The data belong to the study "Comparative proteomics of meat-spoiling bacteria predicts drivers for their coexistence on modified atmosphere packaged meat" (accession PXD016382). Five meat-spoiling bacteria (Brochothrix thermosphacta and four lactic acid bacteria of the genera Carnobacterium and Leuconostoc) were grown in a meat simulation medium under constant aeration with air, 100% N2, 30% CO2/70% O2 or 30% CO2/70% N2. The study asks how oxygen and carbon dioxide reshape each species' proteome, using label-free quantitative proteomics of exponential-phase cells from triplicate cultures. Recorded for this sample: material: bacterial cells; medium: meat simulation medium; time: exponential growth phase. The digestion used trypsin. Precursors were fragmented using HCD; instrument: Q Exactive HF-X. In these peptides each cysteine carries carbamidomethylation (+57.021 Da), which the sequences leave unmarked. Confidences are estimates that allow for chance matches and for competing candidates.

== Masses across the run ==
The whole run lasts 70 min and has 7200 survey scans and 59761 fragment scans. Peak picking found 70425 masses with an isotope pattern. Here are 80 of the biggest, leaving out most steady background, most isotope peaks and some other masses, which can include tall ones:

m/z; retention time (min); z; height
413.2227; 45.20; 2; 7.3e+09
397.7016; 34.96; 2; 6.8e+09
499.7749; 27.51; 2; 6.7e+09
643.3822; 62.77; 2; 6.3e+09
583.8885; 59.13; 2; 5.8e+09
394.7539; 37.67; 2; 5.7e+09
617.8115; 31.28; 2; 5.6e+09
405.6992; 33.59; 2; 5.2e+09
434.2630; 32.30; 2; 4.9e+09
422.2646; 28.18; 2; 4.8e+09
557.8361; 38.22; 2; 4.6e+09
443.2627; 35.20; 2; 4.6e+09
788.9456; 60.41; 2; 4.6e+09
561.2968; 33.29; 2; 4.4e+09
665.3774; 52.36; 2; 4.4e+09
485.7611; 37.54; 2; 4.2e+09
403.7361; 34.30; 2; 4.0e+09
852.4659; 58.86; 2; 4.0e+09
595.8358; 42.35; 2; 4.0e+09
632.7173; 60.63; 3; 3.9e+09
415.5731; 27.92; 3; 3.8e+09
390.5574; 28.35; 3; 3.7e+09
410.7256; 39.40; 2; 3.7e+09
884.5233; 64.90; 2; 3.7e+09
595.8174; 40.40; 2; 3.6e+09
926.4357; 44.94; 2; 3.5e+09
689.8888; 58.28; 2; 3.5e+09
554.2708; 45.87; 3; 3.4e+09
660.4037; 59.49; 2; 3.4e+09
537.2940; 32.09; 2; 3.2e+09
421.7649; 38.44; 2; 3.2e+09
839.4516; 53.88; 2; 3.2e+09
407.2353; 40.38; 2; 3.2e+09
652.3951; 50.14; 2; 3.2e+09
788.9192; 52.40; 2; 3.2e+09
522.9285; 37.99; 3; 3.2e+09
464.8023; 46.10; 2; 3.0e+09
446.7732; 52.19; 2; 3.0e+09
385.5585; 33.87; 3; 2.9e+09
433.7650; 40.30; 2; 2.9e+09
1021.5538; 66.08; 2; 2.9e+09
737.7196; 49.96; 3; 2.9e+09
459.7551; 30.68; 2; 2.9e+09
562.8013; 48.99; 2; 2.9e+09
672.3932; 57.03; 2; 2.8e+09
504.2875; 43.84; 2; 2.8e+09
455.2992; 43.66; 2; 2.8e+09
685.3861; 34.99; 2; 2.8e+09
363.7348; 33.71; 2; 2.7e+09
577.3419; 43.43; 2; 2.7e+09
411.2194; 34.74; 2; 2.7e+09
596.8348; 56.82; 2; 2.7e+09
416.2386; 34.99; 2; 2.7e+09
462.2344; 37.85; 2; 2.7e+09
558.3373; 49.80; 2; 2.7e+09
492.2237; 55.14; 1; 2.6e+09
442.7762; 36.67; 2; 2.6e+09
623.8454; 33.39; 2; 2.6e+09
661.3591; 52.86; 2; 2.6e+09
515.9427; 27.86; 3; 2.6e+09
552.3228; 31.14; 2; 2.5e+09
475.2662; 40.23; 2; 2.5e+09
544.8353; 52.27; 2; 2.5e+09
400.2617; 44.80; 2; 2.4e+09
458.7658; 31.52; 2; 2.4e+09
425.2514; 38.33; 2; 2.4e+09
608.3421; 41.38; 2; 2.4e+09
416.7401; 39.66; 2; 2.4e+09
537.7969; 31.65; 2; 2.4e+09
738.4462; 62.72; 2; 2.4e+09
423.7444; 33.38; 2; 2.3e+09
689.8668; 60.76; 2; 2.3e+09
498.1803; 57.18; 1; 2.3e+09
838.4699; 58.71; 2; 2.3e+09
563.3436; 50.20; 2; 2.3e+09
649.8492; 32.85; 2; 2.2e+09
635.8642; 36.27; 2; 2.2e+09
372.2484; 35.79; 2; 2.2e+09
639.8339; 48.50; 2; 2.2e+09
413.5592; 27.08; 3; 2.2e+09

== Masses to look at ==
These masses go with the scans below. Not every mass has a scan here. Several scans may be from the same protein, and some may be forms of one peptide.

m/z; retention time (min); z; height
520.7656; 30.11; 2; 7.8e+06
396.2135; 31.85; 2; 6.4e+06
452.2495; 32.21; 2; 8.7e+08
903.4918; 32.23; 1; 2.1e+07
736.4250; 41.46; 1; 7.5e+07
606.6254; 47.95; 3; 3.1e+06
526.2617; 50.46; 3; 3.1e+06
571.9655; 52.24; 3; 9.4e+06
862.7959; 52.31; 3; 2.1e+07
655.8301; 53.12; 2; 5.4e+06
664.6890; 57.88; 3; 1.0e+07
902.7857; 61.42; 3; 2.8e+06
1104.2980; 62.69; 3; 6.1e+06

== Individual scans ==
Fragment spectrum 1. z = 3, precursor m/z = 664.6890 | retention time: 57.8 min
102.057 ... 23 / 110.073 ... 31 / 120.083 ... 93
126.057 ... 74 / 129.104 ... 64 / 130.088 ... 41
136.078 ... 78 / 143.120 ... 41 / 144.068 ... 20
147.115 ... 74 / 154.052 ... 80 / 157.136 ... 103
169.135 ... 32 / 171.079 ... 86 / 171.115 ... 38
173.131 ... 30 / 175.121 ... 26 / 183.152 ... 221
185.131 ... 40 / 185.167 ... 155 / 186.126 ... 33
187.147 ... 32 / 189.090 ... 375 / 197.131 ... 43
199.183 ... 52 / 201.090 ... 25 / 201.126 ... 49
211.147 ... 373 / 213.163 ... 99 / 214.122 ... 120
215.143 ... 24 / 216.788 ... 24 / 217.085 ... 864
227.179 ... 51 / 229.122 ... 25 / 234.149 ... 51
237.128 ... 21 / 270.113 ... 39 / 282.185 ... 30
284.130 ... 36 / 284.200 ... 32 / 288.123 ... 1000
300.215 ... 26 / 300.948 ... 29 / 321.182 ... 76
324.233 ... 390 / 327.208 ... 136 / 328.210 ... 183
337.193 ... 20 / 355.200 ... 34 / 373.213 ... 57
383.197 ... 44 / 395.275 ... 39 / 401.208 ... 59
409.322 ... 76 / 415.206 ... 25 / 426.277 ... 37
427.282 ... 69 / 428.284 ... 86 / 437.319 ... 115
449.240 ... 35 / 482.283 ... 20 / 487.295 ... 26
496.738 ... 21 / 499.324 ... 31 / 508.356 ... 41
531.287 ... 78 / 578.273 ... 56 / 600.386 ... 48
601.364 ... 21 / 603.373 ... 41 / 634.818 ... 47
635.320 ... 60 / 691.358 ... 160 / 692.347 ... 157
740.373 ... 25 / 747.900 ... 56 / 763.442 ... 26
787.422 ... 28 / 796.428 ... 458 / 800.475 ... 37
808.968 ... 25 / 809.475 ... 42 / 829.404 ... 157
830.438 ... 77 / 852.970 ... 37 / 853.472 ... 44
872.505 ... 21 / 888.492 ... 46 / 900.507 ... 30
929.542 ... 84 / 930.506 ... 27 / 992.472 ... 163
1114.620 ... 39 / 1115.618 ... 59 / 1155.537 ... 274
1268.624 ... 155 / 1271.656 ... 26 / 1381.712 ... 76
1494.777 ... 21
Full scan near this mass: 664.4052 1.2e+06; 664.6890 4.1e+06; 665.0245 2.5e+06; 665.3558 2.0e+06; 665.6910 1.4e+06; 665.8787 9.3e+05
Marked peaks:
y1: 147.12
y2: 234.15
y3: 321.18
y4: 449.24
y5: 635.32
y6: 692.35
y7: 829.40
y7++: 415.21
y8: 992.47
y8++: 496.74
y9: 1155.54
y9++: 578.27
y10: 1268.62
y10++: 634.82
y11: 1381.71
y11++: 691.36
y12++: 747.90
y13++: 796.43
y14++: 852.97
y15++: 888.49
b2: 217.09
b3: 288.12
b4: 401.21
y1-H2O: 129.10
y1-NH3: 130.09
y13-H2O++: 787.42
b3-H2O: 270.11
b4-H2O: 383.20
a2: 189.09
a4: 373.21
int. AL-CO: 157.14
int. LP-CO: 183.15
int. AL: 185.13
int. LL-CO: 199.18
int. EA: 201.09
int. LP: 211.15
int. LL: 227.18
int. ALP: 282.19
int. LPL: 324.23
int. LPLL: 437.32
int. PLLIY: 600.39
imm E: 102.06
imm H: 110.07
imm Y: 136.08
y14++ M+1: 853.47
Best hit: SEALPLLIYYHGWQSSK, firm, 99%
Source protein: S9 family serine peptidase (CNY62_04980, A0A1D2L570)

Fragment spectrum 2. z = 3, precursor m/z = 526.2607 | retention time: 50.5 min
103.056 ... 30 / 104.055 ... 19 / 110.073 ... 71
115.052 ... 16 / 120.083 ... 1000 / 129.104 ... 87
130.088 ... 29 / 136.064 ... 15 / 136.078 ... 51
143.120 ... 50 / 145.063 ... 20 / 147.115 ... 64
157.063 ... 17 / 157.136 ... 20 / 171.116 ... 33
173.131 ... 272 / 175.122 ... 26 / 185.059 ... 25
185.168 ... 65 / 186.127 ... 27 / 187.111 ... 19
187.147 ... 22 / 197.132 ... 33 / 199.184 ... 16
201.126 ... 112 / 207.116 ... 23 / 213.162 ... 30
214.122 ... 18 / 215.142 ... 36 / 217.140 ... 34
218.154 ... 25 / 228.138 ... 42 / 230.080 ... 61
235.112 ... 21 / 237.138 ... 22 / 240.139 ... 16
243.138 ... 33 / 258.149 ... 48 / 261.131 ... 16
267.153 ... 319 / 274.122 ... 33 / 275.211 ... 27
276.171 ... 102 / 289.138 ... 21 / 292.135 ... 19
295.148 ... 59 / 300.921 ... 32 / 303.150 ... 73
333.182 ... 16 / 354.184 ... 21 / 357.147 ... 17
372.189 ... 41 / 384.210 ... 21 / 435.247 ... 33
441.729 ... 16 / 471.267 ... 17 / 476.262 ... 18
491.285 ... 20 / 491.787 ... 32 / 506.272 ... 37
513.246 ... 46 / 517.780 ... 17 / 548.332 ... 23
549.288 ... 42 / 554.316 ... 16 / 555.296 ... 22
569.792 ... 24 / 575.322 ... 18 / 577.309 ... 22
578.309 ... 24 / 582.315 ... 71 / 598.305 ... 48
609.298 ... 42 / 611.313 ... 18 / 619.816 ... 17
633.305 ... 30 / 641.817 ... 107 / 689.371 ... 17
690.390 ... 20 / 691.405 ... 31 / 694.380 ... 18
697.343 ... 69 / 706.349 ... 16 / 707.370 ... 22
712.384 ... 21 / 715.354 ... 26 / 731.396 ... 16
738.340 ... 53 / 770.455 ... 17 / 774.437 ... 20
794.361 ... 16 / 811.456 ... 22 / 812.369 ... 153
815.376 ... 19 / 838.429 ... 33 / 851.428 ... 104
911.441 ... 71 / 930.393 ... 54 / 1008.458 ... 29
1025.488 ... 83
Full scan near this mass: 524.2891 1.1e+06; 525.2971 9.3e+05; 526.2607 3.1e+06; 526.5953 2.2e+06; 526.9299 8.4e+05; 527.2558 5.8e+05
Marked peaks:
y1: 147.12
y2: 275.21
y3: 435.25
y4: 582.32
y5: 697.34
y6: 812.37
y7: 911.44
y8: 1025.49
y8++: 513.25
y9++: 569.79
y10++: 598.31
y11++: 641.82
y12++: 715.35
b2: 295.15
y1-H2O: 129.10
y1-NH3: 130.09
y6-H2O: 794.36
y8-NH3: 1008.46
y11-NH3++: 633.31
y12-H2O++: 706.35
a2: 267.15
a3: 354.18
int. GL-CO: 143.12
int. SG: 145.06
int. GL: 171.12
int. NV-CO: 186.13
int. FS-CO: 207.12
int. NV: 214.12
int. LN: 228.14
int. FS: 235.11
int. SGL-H2O: 240.14
int. SGL: 258.15
int. FSG-H2O: 274.12
int. CK: 289.14
int. FSG: 292.14
imm F: 120.08
Best hit: FFSGLNVDDFCKK, firm, 99%
Source protein: Histidinol dehydrogenase (hisD, A0A1D2LKB4)
Probable co-eluting peptide: SLLEEFDAK, 2+, precursor 526.28. Ions: b2 201.13, y2 218.15, y3 333.18, y5 609.30, y6 738.34, y7 851.43

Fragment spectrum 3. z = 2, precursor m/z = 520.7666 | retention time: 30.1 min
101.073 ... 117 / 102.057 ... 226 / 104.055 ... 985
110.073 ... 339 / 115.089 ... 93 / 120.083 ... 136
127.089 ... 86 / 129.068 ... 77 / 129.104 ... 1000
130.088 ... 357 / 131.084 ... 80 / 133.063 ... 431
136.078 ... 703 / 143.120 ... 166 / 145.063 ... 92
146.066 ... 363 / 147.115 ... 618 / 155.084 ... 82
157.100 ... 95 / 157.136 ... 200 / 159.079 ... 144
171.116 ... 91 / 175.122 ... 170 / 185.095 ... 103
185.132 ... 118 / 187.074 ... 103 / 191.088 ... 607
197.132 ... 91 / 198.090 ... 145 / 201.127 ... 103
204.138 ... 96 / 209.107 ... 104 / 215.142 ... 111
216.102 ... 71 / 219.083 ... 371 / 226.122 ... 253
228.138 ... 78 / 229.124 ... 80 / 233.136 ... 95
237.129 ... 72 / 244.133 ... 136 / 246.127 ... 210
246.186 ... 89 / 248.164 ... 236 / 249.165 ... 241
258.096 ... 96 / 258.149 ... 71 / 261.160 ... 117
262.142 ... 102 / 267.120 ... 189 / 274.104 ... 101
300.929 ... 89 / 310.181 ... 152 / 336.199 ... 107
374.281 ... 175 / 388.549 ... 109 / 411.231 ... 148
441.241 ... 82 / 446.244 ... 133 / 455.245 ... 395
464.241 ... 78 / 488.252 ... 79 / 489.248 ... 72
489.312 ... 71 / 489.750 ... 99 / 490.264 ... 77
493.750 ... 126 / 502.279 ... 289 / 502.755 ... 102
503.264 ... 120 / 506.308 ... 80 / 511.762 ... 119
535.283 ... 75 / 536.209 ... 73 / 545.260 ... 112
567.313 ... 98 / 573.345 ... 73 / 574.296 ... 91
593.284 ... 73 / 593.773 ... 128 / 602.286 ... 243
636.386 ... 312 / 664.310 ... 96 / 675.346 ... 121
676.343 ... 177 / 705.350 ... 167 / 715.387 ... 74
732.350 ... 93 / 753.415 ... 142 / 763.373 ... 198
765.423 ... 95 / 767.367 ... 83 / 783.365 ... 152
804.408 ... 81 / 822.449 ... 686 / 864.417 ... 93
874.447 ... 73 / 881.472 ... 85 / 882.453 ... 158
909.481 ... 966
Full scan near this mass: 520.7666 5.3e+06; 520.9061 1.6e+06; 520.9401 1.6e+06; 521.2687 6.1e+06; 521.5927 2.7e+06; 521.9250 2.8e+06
Marked peaks:
y1: 147.12
y2: 246.19
y3: 374.28
y4: 489.31
y5: 636.39
y6: 765.42
y7: 822.45
y8: 909.48
y8++: 455.25
b2: 219.08
y1-H2O: 129.10
y1-NH3: 130.09
y5-NH3++: 310.18
y8-H2O++: 446.24
b3-H2O: 258.10
a2: 191.09
precursor-H2O++: 511.76
imm E: 102.06
imm M: 104.06
imm F: 120.08
Best hit: MSGEFDKVK, firm, 99%
Source protein: CsbD family protein (csbD, A0A291BYV3)

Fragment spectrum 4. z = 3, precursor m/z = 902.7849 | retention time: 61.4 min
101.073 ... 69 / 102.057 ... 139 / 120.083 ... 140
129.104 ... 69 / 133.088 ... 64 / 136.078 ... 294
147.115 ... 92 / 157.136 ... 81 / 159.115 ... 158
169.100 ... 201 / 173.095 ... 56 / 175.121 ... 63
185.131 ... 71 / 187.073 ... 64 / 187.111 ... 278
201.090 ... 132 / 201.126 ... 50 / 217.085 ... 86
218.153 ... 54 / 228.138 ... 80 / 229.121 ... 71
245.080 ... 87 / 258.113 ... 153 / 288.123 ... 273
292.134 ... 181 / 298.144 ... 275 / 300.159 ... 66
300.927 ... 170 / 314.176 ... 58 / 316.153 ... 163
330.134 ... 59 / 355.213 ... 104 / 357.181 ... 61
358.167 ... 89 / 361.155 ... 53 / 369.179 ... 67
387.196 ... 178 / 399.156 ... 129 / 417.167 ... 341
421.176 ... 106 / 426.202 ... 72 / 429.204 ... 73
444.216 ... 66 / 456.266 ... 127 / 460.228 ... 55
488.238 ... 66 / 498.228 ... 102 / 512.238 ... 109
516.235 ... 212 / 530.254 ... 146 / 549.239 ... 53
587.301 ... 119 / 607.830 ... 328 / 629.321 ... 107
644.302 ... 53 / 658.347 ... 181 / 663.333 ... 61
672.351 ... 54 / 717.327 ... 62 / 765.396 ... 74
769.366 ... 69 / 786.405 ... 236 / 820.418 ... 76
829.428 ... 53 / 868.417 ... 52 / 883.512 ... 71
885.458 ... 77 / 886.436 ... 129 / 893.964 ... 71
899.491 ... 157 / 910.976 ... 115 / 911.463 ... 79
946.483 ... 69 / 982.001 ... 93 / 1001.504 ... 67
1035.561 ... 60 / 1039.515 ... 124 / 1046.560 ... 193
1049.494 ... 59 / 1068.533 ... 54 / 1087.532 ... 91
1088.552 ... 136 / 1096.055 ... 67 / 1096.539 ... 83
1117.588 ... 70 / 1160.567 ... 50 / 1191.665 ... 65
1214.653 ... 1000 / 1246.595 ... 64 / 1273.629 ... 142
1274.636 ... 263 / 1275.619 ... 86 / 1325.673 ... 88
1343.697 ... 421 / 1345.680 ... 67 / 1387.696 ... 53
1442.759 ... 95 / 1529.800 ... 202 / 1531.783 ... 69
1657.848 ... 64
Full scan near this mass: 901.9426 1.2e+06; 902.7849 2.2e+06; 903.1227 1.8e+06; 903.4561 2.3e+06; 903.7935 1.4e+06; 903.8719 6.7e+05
Marked peaks:
y1: 147.12
y2: 218.15
y3: 355.21
y4: 456.27
y5: 587.30
y6: 658.35
y7: 786.41
y8: 899.49
y9: 1046.56
y10: 1117.59
y11: 1214.65
y11++: 607.83
y12: 1343.70
y12++: 672.35
y13: 1442.76
y14: 1529.80
y14++: 765.40
y15: 1657.85
y15++: 829.43
y16++: 910.98
y17++: 946.48
y18++: 982.00
y19++: 1039.52
y20++: 1096.06
y21++: 1160.57
b2: 187.11
b3: 316.15
b4: 387.20
b5: 516.24
b6: 629.32
b9: 886.44
b10: 1049.49
y1-H2O: 129.10
y2-NH3: 201.13
y7-NH3: 769.37
y12-H2O: 1325.67
y12-H2O++: 663.33
y15-H2O++: 820.42
y20-NH3++: 1087.53
b2-H2O: 169.10
b3-H2O: 298.14
b4-H2O: 369.18
b5-H2O: 498.23
b9-H2O: 868.42
b12-H2O: 1246.60
a2: 159.12
a5: 488.24
int. EA-CO: 173.10
int. DA: 187.07
int. EA: 201.09
int. SE: 217.09
int. ID: 229.12
int. DAA: 258.11
int. SEA: 288.12
int. YQ: 292.13
int. IDA: 300.16
int. AEI: 314.18
int. EAE: 330.13
int. EID: 358.17
int. SEAE: 417.17
int. DAAY: 421.18
int. AEID: 429.20
int. QSVE: 444.22
imm Q: 101.07
imm E: 102.06
imm F: 120.08
imm Y: 136.08
Best hit: VSEAEIDAAYQSVEPAFIQAMTHAK, firm, 99%
Source protein: Histidinol dehydrogenase (hisD, A0A1D2LKB4)

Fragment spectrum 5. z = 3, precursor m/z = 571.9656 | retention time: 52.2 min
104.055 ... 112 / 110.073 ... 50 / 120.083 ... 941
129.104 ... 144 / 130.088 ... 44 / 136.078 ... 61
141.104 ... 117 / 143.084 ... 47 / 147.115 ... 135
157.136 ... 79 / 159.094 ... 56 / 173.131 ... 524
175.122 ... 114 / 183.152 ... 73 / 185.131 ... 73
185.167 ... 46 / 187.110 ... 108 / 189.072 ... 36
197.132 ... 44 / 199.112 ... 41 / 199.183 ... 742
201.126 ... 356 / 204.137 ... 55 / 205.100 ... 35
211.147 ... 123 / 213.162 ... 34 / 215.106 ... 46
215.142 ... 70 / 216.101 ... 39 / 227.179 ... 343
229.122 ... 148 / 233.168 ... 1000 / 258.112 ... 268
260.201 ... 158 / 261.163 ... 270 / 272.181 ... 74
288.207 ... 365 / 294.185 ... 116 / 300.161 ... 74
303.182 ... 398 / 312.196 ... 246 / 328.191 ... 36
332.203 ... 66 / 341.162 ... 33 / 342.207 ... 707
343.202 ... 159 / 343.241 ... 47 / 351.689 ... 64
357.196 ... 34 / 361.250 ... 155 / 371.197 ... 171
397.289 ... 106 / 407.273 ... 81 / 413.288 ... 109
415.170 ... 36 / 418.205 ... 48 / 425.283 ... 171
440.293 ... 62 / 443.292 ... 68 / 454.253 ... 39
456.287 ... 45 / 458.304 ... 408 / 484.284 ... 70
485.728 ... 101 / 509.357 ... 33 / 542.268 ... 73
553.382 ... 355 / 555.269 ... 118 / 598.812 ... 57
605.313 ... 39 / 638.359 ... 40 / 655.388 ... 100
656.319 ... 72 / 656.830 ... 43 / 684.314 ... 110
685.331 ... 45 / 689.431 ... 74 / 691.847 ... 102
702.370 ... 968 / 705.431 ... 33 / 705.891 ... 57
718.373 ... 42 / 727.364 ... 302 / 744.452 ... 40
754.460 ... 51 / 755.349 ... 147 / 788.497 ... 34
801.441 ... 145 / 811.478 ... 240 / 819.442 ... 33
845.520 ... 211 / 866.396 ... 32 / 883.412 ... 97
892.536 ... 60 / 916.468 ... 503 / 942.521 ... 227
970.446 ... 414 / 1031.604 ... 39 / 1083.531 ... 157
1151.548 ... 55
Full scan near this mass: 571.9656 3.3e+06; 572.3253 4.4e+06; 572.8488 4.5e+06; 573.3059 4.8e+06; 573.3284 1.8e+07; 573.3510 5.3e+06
Marked peaks:
y1: 175.12
y2: 303.18
y3: 418.21
y4: 555.27
y5: 684.31
y6: 755.35
y7: 883.41
y8: 970.45
y8++: 485.73
y9: 1083.53
y9++: 542.27
y10++: 598.81
y11++: 656.32
y12++: 691.85
y13++: 727.36
b2: 261.16
b3: 332.20
y7-NH3: 866.40
a2: 233.17
int. AAD: 258.11
int. ADL: 300.16
int. DLL: 342.21
int. IAAD: 371.20
imm H: 110.07
imm F: 120.08
Best hit: FIAADLLSQAEHDQR, firm, 99%
Source protein: Histidinol dehydrogenase (hisD, A0A1D2LKB4)

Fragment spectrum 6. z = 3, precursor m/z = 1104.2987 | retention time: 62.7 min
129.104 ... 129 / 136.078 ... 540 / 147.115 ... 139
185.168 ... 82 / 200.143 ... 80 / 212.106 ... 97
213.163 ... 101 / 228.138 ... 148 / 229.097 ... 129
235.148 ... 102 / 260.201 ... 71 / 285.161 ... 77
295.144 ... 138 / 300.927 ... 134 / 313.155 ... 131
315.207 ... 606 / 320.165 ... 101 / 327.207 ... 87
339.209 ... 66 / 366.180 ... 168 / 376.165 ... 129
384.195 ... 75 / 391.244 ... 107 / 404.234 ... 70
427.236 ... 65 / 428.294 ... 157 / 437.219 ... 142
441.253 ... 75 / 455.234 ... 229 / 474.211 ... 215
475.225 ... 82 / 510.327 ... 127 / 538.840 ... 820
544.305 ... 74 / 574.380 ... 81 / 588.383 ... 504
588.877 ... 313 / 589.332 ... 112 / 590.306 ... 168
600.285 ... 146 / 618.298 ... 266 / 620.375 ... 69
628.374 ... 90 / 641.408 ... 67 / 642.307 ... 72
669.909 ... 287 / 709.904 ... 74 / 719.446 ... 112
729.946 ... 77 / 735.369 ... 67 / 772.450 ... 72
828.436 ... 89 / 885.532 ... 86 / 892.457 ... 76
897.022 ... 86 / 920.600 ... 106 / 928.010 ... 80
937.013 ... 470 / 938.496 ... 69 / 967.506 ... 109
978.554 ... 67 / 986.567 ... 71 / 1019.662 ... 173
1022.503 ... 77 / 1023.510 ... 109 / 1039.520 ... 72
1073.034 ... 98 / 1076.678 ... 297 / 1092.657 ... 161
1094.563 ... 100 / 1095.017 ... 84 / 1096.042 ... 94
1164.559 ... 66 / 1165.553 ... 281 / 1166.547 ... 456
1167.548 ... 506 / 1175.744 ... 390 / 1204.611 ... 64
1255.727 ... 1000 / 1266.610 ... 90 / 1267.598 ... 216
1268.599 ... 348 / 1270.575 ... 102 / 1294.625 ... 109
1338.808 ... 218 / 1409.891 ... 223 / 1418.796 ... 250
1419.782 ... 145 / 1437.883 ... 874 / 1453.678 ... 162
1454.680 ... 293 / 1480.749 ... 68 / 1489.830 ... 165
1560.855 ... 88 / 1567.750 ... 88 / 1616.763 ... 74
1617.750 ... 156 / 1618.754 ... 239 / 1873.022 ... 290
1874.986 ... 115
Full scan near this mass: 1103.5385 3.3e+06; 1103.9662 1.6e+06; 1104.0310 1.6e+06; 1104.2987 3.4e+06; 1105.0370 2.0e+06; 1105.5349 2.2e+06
Marked peaks:
y1: 147.12
y3: 315.21
y4: 428.29
y6: 641.41
y7: 772.45
y8: 885.53
y12: 1255.73
y13: 1418.80
y13++: 709.90
y14: 1489.83
y19: 1873.02
y19++: 937.01
b10++: 510.33
b11: 1076.68
b11++: 538.84
b12: 1175.74
b13: 1338.81
b13++: 669.91
b14: 1437.88
b14++: 719.45
y1-H2O: 129.10
y2-H2O: 200.14
y19-H2O++: 928.01
a14: 1409.89
int. VL-CO: 185.17
int. PGG: 212.11
int. VL: 213.16
int. AVG: 228.14
int. PGGT: 313.16
int. GVY: 320.17
int. NVL: 327.21
int. PGGTA: 384.20
int. PGGTAA: 455.23
imm Y: 136.08
Best hit: GQLIRPIAAVGVYVPGGTAAYPSSVLMNVLPAK selected as M+1, good, 90%
Source protein: Histidinol dehydrogenase (hisD, A0A1D2LKB4)

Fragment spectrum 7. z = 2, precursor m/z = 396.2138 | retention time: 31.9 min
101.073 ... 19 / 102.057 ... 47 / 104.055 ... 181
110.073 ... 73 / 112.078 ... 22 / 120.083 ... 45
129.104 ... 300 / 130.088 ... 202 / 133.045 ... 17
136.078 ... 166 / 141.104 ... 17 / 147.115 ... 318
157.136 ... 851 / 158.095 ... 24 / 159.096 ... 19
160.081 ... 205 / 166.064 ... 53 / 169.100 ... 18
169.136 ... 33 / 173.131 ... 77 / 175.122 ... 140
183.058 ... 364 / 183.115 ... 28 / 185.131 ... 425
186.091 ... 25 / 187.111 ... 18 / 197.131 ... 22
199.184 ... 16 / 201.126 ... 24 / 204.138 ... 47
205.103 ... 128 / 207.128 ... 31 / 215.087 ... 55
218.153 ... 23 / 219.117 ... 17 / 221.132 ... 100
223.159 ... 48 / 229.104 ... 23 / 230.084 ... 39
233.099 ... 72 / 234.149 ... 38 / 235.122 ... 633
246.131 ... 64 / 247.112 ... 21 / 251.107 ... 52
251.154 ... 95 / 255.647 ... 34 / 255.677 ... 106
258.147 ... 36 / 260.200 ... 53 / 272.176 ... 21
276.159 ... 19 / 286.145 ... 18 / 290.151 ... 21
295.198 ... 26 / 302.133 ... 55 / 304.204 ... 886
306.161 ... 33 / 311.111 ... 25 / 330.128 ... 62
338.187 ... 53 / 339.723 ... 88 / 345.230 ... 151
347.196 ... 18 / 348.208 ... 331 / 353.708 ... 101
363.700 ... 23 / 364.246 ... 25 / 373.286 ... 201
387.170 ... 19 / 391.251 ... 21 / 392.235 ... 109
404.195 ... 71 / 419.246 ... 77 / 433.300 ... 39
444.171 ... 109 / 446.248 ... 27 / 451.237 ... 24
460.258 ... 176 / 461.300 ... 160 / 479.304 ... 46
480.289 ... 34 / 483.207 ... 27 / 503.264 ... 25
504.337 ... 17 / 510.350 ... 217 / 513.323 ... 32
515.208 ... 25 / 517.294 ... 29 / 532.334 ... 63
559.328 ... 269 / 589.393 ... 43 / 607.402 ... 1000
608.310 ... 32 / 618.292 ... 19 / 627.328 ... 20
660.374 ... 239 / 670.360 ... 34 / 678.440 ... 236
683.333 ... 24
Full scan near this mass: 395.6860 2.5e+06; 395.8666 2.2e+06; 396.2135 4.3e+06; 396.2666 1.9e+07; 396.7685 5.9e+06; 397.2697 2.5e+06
Marked peaks:
y1: 175.12
y3: 345.23
y4: 460.26
y5: 559.33
y6: 660.37
b2: 233.10
y1-NH3: 158.10
b2-H2O: 215.09
a2: 205.10
imm M: 104.06
Best hit: MTVDAVR, good, 90%
Source protein: Histidinol dehydrogenase (hisD, A0A1D2LKB4)
Probable co-eluting peptide: IAPHILK, 2+, precursor 396.27. Ions: y1 147.12, b2 185.13, y2 260.20, y3 373.29, b4 419.25, y4 510.35, b5 532.33, y5 607.40, y6 678.44

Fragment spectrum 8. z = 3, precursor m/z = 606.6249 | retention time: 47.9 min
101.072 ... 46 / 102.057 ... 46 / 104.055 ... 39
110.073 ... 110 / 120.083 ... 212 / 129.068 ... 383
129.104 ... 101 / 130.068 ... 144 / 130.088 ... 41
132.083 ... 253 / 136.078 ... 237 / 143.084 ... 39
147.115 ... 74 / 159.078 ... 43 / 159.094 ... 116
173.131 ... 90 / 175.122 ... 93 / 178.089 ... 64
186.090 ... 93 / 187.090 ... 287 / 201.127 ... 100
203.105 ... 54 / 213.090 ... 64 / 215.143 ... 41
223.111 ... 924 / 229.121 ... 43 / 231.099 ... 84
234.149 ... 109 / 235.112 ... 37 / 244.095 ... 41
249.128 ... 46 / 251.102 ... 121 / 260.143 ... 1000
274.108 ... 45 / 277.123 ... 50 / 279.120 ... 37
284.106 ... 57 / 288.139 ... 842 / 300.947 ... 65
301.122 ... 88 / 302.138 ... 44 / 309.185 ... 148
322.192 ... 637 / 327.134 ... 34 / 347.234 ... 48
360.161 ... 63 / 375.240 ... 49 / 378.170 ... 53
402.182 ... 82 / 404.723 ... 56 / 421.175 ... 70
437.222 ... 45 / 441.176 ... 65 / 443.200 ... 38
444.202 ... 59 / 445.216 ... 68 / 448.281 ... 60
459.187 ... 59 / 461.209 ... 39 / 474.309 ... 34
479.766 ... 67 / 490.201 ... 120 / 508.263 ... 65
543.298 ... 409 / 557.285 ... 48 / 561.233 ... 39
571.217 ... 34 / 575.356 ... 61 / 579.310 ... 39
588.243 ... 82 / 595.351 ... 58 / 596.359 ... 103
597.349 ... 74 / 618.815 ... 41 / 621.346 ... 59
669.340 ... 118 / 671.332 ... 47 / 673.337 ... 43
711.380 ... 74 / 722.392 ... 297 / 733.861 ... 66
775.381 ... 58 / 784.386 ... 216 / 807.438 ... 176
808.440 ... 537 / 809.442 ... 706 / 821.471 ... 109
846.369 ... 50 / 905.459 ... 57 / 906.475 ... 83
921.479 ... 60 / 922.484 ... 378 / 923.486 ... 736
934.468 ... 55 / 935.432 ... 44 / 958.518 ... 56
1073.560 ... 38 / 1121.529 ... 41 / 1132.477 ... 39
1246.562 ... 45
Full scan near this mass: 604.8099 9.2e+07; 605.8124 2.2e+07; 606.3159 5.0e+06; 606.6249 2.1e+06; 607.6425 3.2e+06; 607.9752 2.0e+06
Marked peaks:
y1: 175.12
y2: 322.19
y3: 437.22
y4: 508.26
y5: 621.35
y6: 722.39
y7: 821.47
y8: 958.52
y8++: 479.77
y9: 1073.56
y10++: 618.82
y11++: 669.34
y12++: 733.86
y13++: 784.39
y13-H2O++: 775.38
b8-H2O++: 490.20
a2: 223.11
imm E: 102.06
imm H: 110.07
imm F: 120.08
imm Y: 136.08
Best hit: SYTETYDHVTLADFR, firm, 99%
Source protein: Histidinol dehydrogenase (hisD, A0A1D2LKB4)

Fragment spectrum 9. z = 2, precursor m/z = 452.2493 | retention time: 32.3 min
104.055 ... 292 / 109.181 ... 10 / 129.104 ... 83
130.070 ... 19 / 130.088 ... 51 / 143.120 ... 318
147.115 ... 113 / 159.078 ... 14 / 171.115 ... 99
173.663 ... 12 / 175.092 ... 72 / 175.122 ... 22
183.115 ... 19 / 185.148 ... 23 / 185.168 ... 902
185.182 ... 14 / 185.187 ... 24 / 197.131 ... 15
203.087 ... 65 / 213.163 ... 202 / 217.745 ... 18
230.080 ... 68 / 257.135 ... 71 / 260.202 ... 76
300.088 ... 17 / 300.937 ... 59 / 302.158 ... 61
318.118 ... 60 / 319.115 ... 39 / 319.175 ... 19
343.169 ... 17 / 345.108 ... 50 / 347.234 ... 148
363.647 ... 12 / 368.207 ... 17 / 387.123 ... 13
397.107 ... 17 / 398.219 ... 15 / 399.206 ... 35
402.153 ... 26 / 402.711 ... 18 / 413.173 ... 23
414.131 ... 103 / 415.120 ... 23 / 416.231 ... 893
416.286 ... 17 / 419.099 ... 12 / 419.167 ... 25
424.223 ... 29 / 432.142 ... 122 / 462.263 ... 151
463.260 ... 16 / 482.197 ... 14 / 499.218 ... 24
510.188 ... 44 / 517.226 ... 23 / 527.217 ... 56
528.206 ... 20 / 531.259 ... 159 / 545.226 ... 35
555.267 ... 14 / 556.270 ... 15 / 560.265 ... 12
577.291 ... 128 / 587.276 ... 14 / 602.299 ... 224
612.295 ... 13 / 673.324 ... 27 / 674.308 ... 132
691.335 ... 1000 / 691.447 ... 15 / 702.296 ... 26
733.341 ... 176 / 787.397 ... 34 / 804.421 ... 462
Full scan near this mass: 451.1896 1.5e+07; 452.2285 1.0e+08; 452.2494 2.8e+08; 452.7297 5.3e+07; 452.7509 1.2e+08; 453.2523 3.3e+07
Marked peaks:
y1: 147.12
y2: 260.20
y3: 347.23
y4: 462.26
y5: 577.29
y6: 691.34
y7: 804.42
y7++: 402.71
b2: 213.16
y1-H2O: 129.10
y1-NH3: 130.09
y5-NH3: 560.27
y6-H2O: 673.32
y6-NH3: 674.31
y7-NH3: 787.40
b4-H2O: 424.22
a2: 185.17
int. ND: 230.08
int. LND: 343.17
int. NDD: 345.11
int. NDDS: 432.14
Best hit: VLNDDSLK, firm, 99%
Source protein: CsbD family protein (csbD, A0A291BYV3)

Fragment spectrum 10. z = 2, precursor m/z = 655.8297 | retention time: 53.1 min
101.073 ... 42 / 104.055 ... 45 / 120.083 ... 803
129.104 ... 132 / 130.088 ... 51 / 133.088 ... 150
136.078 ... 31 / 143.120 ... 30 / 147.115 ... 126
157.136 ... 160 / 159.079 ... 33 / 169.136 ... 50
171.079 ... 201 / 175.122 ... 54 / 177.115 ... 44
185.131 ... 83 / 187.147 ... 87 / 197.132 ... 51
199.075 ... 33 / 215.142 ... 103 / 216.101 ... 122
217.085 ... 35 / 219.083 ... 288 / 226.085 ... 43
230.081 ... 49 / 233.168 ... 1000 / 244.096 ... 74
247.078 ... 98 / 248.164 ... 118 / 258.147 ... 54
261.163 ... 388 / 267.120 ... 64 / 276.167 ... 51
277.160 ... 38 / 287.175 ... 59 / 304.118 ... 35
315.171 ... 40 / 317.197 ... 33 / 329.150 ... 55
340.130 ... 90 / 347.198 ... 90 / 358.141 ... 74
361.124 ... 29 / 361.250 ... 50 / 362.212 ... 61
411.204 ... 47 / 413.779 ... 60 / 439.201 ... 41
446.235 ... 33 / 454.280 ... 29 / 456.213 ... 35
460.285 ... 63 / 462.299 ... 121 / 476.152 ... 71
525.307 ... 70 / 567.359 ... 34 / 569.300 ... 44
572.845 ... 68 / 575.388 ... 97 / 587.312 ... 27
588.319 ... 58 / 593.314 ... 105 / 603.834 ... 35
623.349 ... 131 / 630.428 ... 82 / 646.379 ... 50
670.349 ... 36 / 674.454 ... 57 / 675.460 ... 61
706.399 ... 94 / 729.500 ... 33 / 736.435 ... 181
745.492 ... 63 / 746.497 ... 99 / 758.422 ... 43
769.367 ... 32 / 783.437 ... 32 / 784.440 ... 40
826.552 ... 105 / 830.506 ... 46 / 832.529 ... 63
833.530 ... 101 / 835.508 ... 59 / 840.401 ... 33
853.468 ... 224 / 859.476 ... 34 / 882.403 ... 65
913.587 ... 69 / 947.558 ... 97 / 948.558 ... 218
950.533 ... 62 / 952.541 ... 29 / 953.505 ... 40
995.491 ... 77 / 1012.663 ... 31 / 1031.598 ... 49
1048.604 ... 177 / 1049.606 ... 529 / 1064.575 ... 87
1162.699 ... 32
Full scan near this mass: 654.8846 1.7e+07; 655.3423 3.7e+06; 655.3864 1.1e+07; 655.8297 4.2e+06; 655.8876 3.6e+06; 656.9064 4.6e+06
Marked peaks:
y1: 147.12
y3: 347.20
y4: 460.29
y5: 623.35
y6: 736.44
y7: 835.51
y8: 950.53
y9: 1064.58
b2: 247.08
b3: 361.12
b4: 476.15
y1-H2O: 129.10
y1-NH3: 130.09
y2-H2O: 258.15
a2: 219.08
imm M: 104.06
imm Y: 136.08
Best hit: DMNDVIYLAEK, firm, 99%
Source protein: Histidinol dehydrogenase (hisD, A0A1D2LKB4)
Probable co-eluting peptide: ENNVFIFEAAR, 2+, precursor 655.34. Ions: y1 175.12, b2 244.10, y3 317.20, b3 358.14, y5 593.31, y6 706.40, y7 853.47, y8 952.54

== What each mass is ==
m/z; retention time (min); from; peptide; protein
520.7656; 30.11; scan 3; MSGEFDKVK; csbD
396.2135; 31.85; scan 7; MTVDAVR; hisD
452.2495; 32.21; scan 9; VLNDDSLK; csbD
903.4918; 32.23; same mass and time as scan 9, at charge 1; VLNDDSLK; csbD
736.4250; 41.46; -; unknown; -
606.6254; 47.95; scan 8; SYTETYDHVTLADFR; hisD
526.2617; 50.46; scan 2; FFSGLNVDDFCKK; hisD
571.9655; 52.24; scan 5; FIAADLLSQAEHDQR; hisD
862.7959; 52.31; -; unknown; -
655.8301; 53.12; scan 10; DMNDVIYLAEK; hisD
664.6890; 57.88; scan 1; SEALPLLIYYHGWQSSK; S9 family serine peptidase (A0A1D2L570)
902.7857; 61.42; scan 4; VSEAEIDAAYQSVEPAFIQAMTHAK; hisD
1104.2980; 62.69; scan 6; GQLIRPIAAVGVYVPGGTAAYPSSVLMNVLPAK selected as M+1; hisD

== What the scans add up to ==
- Scans 2, 4, 5, 6, 7, 8 and 10: 7 peptides of Histidinol dehydrogenase (hisD, A0A1D2LKB4). These scans cover residues 6-12, 50-89, 115-147, 248-262, 375-387 and 401-411 of its 428 residues.
- Scans 3 and 9: 2 peptides of CsbD family protein (csbD, A0A291BYV3). These scans cover residues 1-9 and 19-26 of its 54 residues.